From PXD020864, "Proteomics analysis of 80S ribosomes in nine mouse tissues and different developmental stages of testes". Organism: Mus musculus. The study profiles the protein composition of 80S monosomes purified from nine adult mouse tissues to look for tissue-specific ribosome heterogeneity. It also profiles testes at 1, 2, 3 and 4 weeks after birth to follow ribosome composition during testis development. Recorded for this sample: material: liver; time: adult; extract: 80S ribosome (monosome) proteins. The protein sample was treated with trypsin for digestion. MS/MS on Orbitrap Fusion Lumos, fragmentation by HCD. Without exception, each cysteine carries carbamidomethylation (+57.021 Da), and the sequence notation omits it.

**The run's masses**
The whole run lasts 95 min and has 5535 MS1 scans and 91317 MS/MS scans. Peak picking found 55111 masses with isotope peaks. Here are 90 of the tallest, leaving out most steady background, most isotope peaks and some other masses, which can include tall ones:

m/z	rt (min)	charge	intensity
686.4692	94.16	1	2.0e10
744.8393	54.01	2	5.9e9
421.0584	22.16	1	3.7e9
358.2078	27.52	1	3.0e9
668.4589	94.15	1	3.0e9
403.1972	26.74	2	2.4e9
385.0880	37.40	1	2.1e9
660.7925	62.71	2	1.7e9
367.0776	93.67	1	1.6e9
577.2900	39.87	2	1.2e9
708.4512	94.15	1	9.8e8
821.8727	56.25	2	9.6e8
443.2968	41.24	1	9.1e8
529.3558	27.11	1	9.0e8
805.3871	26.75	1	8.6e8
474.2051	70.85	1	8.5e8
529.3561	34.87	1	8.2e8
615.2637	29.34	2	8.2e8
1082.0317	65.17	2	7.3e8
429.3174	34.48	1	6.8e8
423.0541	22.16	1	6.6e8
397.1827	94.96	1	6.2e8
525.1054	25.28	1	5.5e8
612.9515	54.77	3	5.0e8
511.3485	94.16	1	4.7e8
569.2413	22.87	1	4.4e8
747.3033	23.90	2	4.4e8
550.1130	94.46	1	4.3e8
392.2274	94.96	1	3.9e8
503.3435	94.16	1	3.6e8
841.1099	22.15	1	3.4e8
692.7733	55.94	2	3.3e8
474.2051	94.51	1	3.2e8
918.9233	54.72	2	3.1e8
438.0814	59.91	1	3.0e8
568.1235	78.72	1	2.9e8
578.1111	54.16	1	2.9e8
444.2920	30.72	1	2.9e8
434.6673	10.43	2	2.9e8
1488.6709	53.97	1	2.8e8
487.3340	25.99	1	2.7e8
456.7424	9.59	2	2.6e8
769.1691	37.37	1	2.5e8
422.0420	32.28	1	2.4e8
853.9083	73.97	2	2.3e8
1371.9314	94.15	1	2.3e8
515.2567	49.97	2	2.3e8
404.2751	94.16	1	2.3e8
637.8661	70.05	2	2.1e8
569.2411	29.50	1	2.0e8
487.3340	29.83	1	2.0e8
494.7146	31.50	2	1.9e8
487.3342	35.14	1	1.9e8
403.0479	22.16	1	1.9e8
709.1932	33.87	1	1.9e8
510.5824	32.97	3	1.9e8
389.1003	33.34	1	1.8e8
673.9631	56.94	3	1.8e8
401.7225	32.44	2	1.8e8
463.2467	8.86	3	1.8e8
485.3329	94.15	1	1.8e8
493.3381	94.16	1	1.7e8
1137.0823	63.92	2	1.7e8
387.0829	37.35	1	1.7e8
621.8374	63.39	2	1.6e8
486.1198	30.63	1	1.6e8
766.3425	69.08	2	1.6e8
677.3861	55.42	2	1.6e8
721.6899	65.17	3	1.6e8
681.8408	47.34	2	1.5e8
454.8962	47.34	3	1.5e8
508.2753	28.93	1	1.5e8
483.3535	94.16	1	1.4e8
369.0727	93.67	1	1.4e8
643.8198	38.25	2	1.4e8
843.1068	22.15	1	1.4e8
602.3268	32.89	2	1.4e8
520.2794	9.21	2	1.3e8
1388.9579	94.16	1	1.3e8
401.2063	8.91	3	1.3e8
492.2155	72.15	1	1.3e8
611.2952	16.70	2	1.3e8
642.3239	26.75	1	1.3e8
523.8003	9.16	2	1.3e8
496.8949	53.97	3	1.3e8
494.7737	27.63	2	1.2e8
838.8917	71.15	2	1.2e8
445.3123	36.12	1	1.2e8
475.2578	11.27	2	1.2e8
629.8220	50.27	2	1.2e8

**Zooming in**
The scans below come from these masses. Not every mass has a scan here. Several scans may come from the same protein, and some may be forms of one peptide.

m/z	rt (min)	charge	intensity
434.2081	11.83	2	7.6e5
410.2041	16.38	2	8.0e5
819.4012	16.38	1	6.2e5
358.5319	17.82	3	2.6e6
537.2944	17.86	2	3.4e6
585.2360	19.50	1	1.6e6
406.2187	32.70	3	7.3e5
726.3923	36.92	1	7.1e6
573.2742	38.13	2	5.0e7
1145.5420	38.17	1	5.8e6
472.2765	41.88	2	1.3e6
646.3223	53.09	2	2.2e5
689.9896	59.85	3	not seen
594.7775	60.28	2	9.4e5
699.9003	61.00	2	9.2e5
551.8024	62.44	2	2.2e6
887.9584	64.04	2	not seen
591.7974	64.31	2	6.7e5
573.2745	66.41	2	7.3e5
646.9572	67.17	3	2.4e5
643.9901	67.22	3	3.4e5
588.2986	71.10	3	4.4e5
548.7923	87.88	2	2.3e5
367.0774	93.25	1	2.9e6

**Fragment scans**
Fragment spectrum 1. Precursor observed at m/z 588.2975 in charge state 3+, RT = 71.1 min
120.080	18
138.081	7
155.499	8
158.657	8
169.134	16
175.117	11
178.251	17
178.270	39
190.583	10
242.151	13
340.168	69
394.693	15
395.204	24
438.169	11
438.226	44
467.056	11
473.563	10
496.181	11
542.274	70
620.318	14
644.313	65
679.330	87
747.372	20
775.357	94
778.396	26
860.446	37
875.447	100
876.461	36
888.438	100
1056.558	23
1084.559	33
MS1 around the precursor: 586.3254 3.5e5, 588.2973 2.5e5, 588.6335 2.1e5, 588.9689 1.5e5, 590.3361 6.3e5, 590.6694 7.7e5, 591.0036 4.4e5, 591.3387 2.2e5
Ions assigned: 875.447 y7, 888.438 b7, 775.357 b6, 679.330 y5, 542.274 y4, 340.168 y5 2+, 644.313 b5, 438.226 y7 2+, 860.446 a7, 1084.559 b9, 778.396 y6, 395.204 y3, 1056.558 a9, 120.080 imm. F, 175.117 y1
Proposed peptide: [+43.0058]-ARPEFMLPVHFYGR
Confidence: more likely than not, 65%

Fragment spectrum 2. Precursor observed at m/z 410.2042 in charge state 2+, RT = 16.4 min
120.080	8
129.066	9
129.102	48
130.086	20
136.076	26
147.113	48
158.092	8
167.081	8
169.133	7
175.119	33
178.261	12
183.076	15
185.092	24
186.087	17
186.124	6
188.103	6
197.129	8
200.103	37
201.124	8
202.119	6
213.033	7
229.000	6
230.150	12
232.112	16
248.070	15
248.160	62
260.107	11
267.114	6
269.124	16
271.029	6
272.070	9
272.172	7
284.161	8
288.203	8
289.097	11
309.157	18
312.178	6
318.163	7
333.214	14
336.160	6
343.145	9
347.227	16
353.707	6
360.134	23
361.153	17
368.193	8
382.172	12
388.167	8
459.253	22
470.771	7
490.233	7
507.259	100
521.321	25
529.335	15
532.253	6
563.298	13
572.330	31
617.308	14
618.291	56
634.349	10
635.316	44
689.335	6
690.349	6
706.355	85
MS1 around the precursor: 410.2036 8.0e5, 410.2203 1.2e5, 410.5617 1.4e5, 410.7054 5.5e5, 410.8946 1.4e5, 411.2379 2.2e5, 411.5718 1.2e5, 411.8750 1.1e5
Ions assigned: 507.259 y4, 706.355 y6, 248.160 y2, 618.291 y5-NH3, 129.102 y1-H2O, 147.113 y1, 635.316 y5, 200.103 int. AQ, 185.092 b2, 360.134 int. AQC, 130.086 y1-NH3, 309.157 y5-H2O 2+, 361.153 int. CVT, 232.112 int. CV-CO, 347.227 y3, 617.308 y5-H2O, 230.150 y2-H2O, 260.107 int. CV, 289.097 int. QC, 343.145 int. CVT-H2O, 167.081 b2-H2O, 388.167 int. QCV, 201.124 int. VT, 318.163 y5 2+, 490.233 y4-NH3, 689.335 y6-NH3
Proposed peptide: [+42.0106]-AAQCVTK
Confidence: almost certain, 99%

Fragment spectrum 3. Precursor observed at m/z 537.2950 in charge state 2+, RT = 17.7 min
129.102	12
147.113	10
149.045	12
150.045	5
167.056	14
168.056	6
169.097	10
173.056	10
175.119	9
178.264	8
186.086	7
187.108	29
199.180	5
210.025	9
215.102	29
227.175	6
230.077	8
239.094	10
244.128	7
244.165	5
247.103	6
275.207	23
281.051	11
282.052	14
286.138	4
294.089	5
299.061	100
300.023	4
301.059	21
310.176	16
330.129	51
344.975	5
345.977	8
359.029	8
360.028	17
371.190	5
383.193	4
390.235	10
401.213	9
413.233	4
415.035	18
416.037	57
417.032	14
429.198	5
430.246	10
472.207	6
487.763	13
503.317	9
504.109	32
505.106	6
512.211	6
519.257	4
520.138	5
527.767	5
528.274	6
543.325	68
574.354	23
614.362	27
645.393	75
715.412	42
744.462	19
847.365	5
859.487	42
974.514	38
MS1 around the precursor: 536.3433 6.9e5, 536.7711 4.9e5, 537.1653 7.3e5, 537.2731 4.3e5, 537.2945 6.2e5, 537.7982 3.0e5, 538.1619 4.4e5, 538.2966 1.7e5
Ions assigned: 645.393 y6, 330.129 b3, 859.487 y8, 974.514 y9, 215.102 b2, 187.108 a2, 275.207 y2, 574.354 y5, 744.462 y7, 487.763 y9 2+, 129.102 y1-H2O, 147.113 y1, 430.246 y8 2+, 390.235 y3, 503.317 y4, 429.198 b4, 371.190 int. AALD, 286.138 int. DVA
Proposed peptide: VDDVAALDKK
Confidence: almost certain, 99%
Looks chimeric with: DGGQTAPASIR (2+, m/z 536.77): 173.056 b2, 175.119 y1, 230.077 b3, 543.325 y5, 614.362 y6, 715.412 y7

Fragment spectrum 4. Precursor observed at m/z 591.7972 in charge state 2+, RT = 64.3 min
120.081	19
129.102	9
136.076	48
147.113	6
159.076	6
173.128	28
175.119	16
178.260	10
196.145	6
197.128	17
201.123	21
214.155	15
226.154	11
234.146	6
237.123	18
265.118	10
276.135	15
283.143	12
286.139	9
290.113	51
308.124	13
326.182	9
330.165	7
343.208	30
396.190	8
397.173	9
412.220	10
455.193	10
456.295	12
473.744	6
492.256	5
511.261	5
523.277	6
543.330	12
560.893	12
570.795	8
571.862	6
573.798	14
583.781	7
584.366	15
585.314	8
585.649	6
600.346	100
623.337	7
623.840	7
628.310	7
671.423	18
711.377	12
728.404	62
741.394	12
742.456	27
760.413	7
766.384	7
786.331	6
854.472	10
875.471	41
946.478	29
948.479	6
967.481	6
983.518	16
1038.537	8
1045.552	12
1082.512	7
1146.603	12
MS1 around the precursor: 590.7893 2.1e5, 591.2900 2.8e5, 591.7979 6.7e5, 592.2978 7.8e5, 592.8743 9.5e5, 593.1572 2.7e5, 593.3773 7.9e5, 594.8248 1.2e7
Ions assigned: 600.346 y6, 728.404 y7, 290.113 b2-H2O, 136.076 imm. Y, 875.471 y8, 343.208 y3, 173.128 int. SL-CO, 201.123 int. SL, 120.081 imm. F, 175.119 y1, 276.135 int. FQ, 308.124 b2, 543.330 y5, 711.377 y7-NH3, 456.295 y4, 455.193 b3, 326.182 y3-NH3, 1038.537 y9, 511.261 y9-NH3 2+
Proposed peptide: [+43.0058]-TYFQGSLPAR
Confidence: highly likely, 90%

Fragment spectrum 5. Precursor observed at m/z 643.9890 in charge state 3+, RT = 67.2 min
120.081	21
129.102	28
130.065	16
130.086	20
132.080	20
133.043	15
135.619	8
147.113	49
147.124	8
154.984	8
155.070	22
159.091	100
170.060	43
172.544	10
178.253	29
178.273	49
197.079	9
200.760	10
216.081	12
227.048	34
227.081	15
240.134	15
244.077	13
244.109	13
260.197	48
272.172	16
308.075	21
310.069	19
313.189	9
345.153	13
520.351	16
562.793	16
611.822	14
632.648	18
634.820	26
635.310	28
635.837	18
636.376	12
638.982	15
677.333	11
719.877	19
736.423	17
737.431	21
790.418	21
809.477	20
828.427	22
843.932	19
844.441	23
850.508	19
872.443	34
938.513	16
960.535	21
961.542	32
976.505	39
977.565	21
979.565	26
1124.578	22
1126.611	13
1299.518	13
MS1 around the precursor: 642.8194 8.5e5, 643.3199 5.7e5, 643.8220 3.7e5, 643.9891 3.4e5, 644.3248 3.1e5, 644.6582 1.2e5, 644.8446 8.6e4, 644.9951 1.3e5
Ions assigned: 159.091 imm. W, 147.113 y1, 260.197 y2, 872.443 y15 2+, 129.102 y1-H2O, 844.441 y14 2+ 13C, 1124.578 y9, 120.081 imm. F, 809.477 y7, 130.086 y1-NH3, 843.932 y14 2+, 719.877 y12 2+, 562.793 y9 2+, 938.513 y8, 244.109 b2, 345.153 b3
Proposed peptide: WGTFSNLWEHNQAVIK
Confidence: almost certain, 99%

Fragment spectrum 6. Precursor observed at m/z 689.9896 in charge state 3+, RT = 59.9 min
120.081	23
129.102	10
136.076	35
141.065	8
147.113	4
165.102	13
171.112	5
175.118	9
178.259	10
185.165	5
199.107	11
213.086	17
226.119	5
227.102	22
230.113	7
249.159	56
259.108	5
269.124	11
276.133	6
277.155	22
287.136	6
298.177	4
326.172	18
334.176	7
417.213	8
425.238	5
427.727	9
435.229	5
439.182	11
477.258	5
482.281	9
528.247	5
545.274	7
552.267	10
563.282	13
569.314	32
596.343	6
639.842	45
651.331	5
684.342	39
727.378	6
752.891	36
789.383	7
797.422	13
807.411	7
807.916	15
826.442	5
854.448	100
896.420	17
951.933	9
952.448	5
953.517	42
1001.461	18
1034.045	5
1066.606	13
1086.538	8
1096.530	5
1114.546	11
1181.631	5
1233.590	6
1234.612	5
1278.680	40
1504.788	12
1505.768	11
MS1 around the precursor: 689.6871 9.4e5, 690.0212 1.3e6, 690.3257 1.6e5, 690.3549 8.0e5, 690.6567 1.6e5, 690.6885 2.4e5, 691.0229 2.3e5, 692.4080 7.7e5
Ions assigned: 136.076 imm. Y, 120.081 imm. F, 896.420 y15 2+, 129.102 y1-H2O, 951.933 b16-H2O 2+, 1086.538 y9, 276.133 b2, 596.343 y5, 1233.590 y10, 727.378 y6, 826.442 y7, 259.108 b2-NH3, 147.113 y1
Proposed peptide: FQDADEKFMEVMYGTKK picked at isotope +1
Confidence: highly likely, 90%

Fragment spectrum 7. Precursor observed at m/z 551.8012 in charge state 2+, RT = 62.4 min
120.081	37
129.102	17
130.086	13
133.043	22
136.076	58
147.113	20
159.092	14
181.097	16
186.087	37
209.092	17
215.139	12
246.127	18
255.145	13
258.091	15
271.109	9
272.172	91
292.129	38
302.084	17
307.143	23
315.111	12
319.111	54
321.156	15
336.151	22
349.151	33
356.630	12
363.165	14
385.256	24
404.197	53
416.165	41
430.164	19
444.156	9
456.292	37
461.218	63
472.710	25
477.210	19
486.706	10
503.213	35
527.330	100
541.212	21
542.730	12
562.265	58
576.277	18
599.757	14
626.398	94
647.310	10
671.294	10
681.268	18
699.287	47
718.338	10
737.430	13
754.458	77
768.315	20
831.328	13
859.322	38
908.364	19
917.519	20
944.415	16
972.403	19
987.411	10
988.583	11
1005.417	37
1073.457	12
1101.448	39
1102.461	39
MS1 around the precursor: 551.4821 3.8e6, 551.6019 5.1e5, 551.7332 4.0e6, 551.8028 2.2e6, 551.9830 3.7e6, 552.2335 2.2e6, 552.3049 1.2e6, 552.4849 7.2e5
Ions assigned: 527.330 y5, 626.398 y6, 272.172 y2, 754.458 y7, 136.076 imm. Y, 186.087 b2, 456.292 y4, 349.151 b3, 385.256 y3, 917.519 y8, 477.210 b4, 576.277 b5, 321.156 a3, 363.165 int. AYQ, 255.145 y2-NH3, 737.430 y7-NH3, 647.310 b6
Proposed peptide: [+43.0058]-AAYQVAALPR
Confidence: highly likely, 85%

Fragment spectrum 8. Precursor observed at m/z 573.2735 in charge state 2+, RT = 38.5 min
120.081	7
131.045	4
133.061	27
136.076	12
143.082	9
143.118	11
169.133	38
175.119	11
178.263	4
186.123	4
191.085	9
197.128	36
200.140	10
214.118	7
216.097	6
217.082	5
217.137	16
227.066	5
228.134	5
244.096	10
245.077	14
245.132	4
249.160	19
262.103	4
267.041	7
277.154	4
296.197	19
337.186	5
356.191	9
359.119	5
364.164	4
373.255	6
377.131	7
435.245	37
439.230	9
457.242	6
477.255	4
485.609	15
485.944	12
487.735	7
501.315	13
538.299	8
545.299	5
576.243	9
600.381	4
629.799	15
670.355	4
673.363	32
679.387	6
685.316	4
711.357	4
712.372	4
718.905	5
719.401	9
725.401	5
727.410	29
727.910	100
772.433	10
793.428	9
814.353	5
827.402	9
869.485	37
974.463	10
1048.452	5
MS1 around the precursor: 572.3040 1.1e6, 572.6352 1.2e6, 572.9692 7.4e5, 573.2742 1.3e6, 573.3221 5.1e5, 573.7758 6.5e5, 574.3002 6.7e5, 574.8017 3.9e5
Ions assigned: 133.061 y1, 245.077 y2-NH3, 244.096 y2-H2O, 200.140 a2, 356.191 b3, 439.230 b4-H2O, 538.299 b5-H2O, 377.131 y3, 457.242 b4, 228.134 b2, 359.119 y3-H2O, 670.355 b6, 262.103 y2
Proposed peptide: NLQTVNVDEN
Confidence: almost certain, 99%

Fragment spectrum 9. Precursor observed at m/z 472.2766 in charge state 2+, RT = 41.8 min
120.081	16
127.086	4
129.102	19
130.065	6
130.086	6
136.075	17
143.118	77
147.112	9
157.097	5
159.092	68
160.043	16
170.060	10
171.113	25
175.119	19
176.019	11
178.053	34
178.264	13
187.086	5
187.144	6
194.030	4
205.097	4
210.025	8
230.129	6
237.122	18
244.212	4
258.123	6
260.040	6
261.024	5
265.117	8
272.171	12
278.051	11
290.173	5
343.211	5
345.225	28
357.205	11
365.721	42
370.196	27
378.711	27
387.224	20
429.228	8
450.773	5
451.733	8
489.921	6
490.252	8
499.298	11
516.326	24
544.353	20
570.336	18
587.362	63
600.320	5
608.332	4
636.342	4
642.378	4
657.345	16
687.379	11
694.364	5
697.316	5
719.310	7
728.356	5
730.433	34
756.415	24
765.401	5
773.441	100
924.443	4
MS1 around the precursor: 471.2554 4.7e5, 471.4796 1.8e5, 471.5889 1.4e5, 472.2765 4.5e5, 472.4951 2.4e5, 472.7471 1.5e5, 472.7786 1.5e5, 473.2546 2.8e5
Ions assigned: 773.441 y6, 143.118 a2, 159.092 imm. W, 587.362 y5, 345.225 y3, 378.711 y6-NH3 2+, 171.113 b2, 756.415 y6-NH3, 516.326 y4, 387.224 y6 2+, 175.119 y1, 570.336 y5-NH3, 499.298 y4-NH3, 429.228 int. WAK[+43.0058], 258.123 int. WA, 230.129 int. WA-CO
Proposed peptide: AVWAK[+43.0058]GIR
Confidence: highly likely, 90%

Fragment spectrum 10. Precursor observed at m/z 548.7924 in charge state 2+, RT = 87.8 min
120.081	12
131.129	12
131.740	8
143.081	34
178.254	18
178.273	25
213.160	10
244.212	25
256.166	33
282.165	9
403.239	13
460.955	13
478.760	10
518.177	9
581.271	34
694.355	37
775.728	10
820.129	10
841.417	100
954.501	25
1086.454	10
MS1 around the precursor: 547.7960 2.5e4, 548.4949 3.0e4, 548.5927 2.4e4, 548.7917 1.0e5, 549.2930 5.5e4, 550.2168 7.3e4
Ions assigned: 841.417 y6, 694.355 y5, 581.271 y4, 143.081 b1, 256.166 b2, 954.501 y7, 403.239 b3, 120.081 imm. F
Proposed peptide: [+43.0058]-VIFLENYR
Confidence: highly likely, 85%

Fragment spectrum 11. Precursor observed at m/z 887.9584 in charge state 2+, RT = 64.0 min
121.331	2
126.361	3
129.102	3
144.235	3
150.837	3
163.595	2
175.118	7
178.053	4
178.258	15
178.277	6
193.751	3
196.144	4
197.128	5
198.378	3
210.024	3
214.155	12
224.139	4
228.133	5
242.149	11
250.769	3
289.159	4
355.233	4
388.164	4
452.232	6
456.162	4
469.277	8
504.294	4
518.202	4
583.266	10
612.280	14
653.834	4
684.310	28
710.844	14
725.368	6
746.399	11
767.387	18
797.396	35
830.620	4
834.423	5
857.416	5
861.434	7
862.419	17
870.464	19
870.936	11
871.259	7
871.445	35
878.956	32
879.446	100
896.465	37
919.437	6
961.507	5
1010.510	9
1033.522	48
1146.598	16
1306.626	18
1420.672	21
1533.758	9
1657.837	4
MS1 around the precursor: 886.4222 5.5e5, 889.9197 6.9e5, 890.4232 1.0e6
Ions assigned: 879.446 b7, 1033.522 y8, 896.465 y7, 797.396 y6, 878.956 prec-H2O 2+, 684.310 y5, 1420.672 y11, 767.387 y12 2+, 1306.626 y10, 862.419 b7-NH3, 1146.598 y9, 710.844 y11 2+, 612.280 b5-NH3, 214.155 a2, 242.149 b2, 583.266 y4, 1533.758 y12, 469.277 b4, 175.118 y1, 861.434 b7-H2O, 452.232 y3, 725.368 b6-NH3, 228.133 int. LN, 355.233 b3, 289.159 y2, 388.164 int. LNC, 224.139 b2-H2O
Proposed peptide: QLLNCLHVITMYNR
Confidence: almost certain, 99%

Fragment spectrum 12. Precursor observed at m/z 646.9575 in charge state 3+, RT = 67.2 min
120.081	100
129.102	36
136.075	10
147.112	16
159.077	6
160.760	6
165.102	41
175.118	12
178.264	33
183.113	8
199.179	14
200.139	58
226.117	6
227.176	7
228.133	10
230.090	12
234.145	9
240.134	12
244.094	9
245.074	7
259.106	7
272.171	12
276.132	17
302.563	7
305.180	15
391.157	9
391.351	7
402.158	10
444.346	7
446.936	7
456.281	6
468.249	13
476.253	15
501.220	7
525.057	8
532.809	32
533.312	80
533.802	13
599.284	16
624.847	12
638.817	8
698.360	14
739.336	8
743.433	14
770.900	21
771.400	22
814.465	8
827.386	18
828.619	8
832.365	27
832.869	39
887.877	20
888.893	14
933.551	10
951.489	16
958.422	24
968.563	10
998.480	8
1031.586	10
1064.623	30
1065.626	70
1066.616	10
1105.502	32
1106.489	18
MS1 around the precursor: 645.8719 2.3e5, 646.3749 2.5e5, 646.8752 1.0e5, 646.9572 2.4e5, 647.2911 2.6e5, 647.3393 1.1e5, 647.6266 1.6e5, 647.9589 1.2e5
Ions assigned: 120.081 imm. F, 832.869 y14 2+ 13C, 129.102 y1-H2O, 1105.502 y9, 832.365 y14 2+, 958.422 y8, 887.877 b15-H2O 2+, 827.386 y7, 276.132 b2, 147.112 y1, 599.284 y5, 305.180 y3, 698.360 y6, 468.249 y4, 136.075 imm. Y, 391.157 b3, 739.336 y12 2+, 259.106 b2-NH3, 226.117 y4-NH3 2+
Proposed peptide: FQDADEKFMEVMYGTK
Confidence: almost certain, 99%

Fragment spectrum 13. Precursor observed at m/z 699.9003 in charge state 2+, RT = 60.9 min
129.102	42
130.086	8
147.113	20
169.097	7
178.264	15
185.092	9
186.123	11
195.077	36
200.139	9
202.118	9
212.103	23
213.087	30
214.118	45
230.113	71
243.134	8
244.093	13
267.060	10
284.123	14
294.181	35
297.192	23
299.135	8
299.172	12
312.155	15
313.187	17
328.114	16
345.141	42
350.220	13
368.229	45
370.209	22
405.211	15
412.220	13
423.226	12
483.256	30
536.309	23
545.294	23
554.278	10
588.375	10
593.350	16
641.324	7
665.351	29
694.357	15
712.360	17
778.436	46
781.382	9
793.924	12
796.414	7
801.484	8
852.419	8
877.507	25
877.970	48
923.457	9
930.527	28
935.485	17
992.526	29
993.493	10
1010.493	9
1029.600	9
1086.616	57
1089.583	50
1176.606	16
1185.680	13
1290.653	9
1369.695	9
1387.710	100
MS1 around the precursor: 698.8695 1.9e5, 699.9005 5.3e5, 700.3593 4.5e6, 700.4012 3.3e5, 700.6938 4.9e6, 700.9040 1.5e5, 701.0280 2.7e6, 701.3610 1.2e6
Ions assigned: 1086.616 y10, 214.118 b2, 129.102 y1-H2O, 930.527 y8, 370.209 b4, 147.113 y1, 313.187 b3, 712.360 b7, 593.350 y11 2+, 694.357 b7-H2O, 1185.680 y11, 186.123 a2, 993.493 b10-H2O, 588.375 y5, 1029.600 y9, 801.484 y7, 130.086 y1-NH3
Proposed peptide: [+43.0058]-GIVGVENVAELKK
Confidence: more likely than not, 70%

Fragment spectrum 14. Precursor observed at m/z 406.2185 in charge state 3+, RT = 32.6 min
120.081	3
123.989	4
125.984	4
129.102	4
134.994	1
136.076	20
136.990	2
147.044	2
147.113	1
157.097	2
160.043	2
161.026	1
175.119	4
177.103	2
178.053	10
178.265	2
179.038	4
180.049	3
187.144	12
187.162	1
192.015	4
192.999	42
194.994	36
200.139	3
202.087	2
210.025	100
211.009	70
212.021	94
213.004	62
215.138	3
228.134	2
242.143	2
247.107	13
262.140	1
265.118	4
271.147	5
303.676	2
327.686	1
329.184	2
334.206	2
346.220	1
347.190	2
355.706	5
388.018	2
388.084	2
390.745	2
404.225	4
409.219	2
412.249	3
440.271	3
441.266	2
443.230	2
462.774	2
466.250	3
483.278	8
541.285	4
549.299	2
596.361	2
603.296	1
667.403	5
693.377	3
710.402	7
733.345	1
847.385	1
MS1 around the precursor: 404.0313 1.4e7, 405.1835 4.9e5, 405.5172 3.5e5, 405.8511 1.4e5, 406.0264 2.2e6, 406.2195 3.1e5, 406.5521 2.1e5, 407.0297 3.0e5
Ions assigned: 136.076 imm. Y, 483.278 y3, 710.402 y5, 355.706 y5 2+, 265.118 a2, 175.119 y1, 693.377 y5-NH3, 412.249 y6 2+, 466.250 y3-NH3, 596.361 y4, 242.143 y3 2+, 462.774 y7 2+, 347.190 y5-NH3 2+, 346.220 y2
Proposed peptide: EYTINIHK[+43.0058]R
Confidence: about even, 40%

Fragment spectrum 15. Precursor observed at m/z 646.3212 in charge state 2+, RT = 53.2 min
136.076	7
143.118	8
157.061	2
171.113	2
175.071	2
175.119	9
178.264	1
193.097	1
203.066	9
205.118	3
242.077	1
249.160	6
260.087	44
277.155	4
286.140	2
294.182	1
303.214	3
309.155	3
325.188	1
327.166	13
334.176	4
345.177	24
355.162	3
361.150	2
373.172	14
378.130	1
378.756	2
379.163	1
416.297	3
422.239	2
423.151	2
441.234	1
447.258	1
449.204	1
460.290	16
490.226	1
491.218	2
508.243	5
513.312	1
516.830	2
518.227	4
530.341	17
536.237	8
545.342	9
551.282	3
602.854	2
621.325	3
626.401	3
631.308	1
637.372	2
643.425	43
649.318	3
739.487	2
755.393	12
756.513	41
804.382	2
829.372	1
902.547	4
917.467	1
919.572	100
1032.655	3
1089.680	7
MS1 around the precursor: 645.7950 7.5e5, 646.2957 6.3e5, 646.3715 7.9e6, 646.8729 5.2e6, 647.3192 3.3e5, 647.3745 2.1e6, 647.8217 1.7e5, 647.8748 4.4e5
Ions assigned: none made
Proposed peptide: not identified

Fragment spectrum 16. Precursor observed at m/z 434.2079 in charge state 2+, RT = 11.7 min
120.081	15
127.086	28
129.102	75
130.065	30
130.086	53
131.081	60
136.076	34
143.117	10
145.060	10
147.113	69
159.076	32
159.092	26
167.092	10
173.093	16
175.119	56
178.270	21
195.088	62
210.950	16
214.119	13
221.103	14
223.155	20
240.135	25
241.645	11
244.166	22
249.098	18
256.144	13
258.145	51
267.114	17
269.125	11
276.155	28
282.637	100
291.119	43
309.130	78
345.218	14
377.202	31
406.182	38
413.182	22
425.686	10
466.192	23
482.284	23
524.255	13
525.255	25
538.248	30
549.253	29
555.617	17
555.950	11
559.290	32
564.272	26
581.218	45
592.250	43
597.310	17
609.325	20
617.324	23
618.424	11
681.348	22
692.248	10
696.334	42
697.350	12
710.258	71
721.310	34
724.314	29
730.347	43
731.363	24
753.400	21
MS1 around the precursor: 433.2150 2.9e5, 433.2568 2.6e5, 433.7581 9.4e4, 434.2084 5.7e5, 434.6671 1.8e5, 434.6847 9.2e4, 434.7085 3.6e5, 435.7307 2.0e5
Ions assigned: 309.130 b3, 129.102 y1-H2O, 147.113 y1, 195.088 b2, 130.086 y1-NH3, 258.145 y2-H2O, 291.119 b3-H2O, 730.347 y6, 406.182 b4, 721.310 b6, 559.290 y4, 276.155 y2, 159.092 imm. W, 413.182 int. PWE, 269.125 int. GNP, 167.092 a2
Proposed peptide: HGNPWEK
Confidence: almost certain, 99%

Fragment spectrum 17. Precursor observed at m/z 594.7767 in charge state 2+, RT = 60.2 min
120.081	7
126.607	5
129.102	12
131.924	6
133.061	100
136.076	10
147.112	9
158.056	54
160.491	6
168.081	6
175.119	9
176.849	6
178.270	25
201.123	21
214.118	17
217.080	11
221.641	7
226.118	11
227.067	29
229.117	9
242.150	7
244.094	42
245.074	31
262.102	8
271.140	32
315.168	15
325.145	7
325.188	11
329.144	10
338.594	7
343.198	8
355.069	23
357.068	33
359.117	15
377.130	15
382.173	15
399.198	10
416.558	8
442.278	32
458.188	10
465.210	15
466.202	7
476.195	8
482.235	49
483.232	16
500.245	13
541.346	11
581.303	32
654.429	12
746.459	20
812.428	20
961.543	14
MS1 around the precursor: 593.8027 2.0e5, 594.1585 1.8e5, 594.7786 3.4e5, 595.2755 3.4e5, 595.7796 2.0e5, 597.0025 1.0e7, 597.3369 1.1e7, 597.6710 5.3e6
Compared with scan 8, this peptide measures about 43.01 Da heavier. Recurring here: that scan's y1, y2 and y3. Moved by the same mass: that scan's b2 to 271.140, b3 to 399.198, b4 to 500.245.
Ions assigned: 133.061 y1, 158.056 b1, 482.235 b4-H2O, 244.094 y2-H2O, 271.140 b2, 581.303 b5-H2O, 245.074 y2-NH3, 201.123 int. TV, 812.428 b7, 214.118 int. VN, 359.117 y3-H2O, 382.173 b3-NH3, 315.168 int. TVN, 377.130 y3, 500.245 b4, 325.188 int. LQT-H2O, 458.188 y4-H2O, 329.144 int. NVD, 399.198 b3, 343.198 int. LQT, 262.102 y2, 476.195 y4, 242.150 int. LQ
Proposed peptide: [+43.0058]-NLQTVNVDEN
Confidence: highly likely, 90%

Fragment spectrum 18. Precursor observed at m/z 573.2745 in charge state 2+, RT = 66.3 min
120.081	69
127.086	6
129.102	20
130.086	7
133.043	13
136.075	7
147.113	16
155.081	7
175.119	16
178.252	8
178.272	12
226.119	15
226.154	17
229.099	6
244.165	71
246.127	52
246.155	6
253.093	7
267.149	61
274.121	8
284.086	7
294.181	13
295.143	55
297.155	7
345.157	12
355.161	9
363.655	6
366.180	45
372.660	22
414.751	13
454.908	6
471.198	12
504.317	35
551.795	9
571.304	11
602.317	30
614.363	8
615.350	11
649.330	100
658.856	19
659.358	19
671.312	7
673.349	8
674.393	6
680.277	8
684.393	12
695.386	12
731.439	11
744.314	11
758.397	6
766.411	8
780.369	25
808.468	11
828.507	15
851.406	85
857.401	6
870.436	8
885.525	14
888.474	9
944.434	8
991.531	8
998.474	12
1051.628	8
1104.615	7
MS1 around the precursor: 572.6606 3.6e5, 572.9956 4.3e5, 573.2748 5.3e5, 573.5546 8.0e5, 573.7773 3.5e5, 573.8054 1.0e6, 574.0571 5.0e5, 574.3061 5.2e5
Ions assigned: 649.330 y5, 851.406 y7, 120.081 imm. F, 267.149 a2, 295.143 b2, 366.180 b3, 780.369 y6, 175.119 y1, 998.474 y8, 136.075 imm. Y, 229.099 int. MP
Proposed peptide: FFAMPYVDR
Confidence: almost certain, 99%
Looks chimeric with: IAKEEIFGPVQPLFK (3+, m/z 572.66): 147.113 y1, 294.181 y2, 504.317 y4, 571.304 b5, 684.393 b6, 731.439 y6

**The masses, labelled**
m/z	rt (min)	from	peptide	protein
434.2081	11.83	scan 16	HGNPWEK	Pygl
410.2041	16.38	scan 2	[+42.0106]-AAQCVTK	Cpne3
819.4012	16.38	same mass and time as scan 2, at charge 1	[+42.0106]-AAQCVTK	Cpne3
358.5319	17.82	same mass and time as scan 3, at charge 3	VDDVAALDKK	Pygl
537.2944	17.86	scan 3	VDDVAALDKK	Pygl
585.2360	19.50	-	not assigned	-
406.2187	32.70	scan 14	EYTINIHK[+43.0058]R (only a guess)	Rpl31, if the peptide is right
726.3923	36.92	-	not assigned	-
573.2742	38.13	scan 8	NLQTVNVDEN	Rpl31
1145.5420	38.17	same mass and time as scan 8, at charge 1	NLQTVNVDEN	Rpl31
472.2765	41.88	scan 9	AVWAK[+43.0058]GIR	Rpl31
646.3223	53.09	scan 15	not assigned	-
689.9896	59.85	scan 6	FQDADEKFMEVMYGTKK picked at isotope +1	Ece1
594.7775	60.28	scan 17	[+43.0058]-NLQTVNVDEN	Rpl31
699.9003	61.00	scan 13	[+43.0058]-GIVGVENVAELKK (uncertain)	Pygl, if the peptide is right
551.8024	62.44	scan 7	[+43.0058]-AAYQVAALPR	Rida
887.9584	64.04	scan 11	QLLNCLHVITMYNR	Pygl
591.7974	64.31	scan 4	[+43.0058]-TYFQGSLPAR	Rida
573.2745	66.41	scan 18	FFAMPYVDR	Mrpl47
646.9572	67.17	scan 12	FQDADEKFMEVMYGTK	Ece1
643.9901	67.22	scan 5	WGTFSNLWEHNQAVIK	Ece1
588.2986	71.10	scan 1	[+43.0058]-ARPEFMLPVHFYGR (uncertain)	Pygl, if the peptide is right
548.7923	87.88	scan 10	[+43.0058]-VIFLENYR	Pygl (or a close relative)
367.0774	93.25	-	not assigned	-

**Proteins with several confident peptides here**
- Scans 3, 10, 11 and 16: 4 peptides of Glycogen phosphorylase, liver form (Pygl, Q9ET01). These scans cover residues 186-192, 577-590, 643-650 and 716-725 of its 850 residues. 1 of the peptides could also come from a close relative. Scans 1 and 13 may belong here too.
- Scans 4 and 7: 2 peptides of 2-iminobutanoate/2-iminopropanoate deaminase (Rida, P52760). These scans cover residues 98-117 of its 135 residues.
- Scans 5, 6 and 12: 3 peptides of Endothelin-converting enzyme 1 (Ece1, Q4PZA2). These scans cover residues 145-160 and 409-425 of its 769 residues.
- Scans 8, 9 and 17: 2 peptides of Large ribosomal subunit protein eL31 (Rpl31, P62900). These scans cover residues 71-78 and 116-125 of its 125 residues. Scan 14 may belong here too.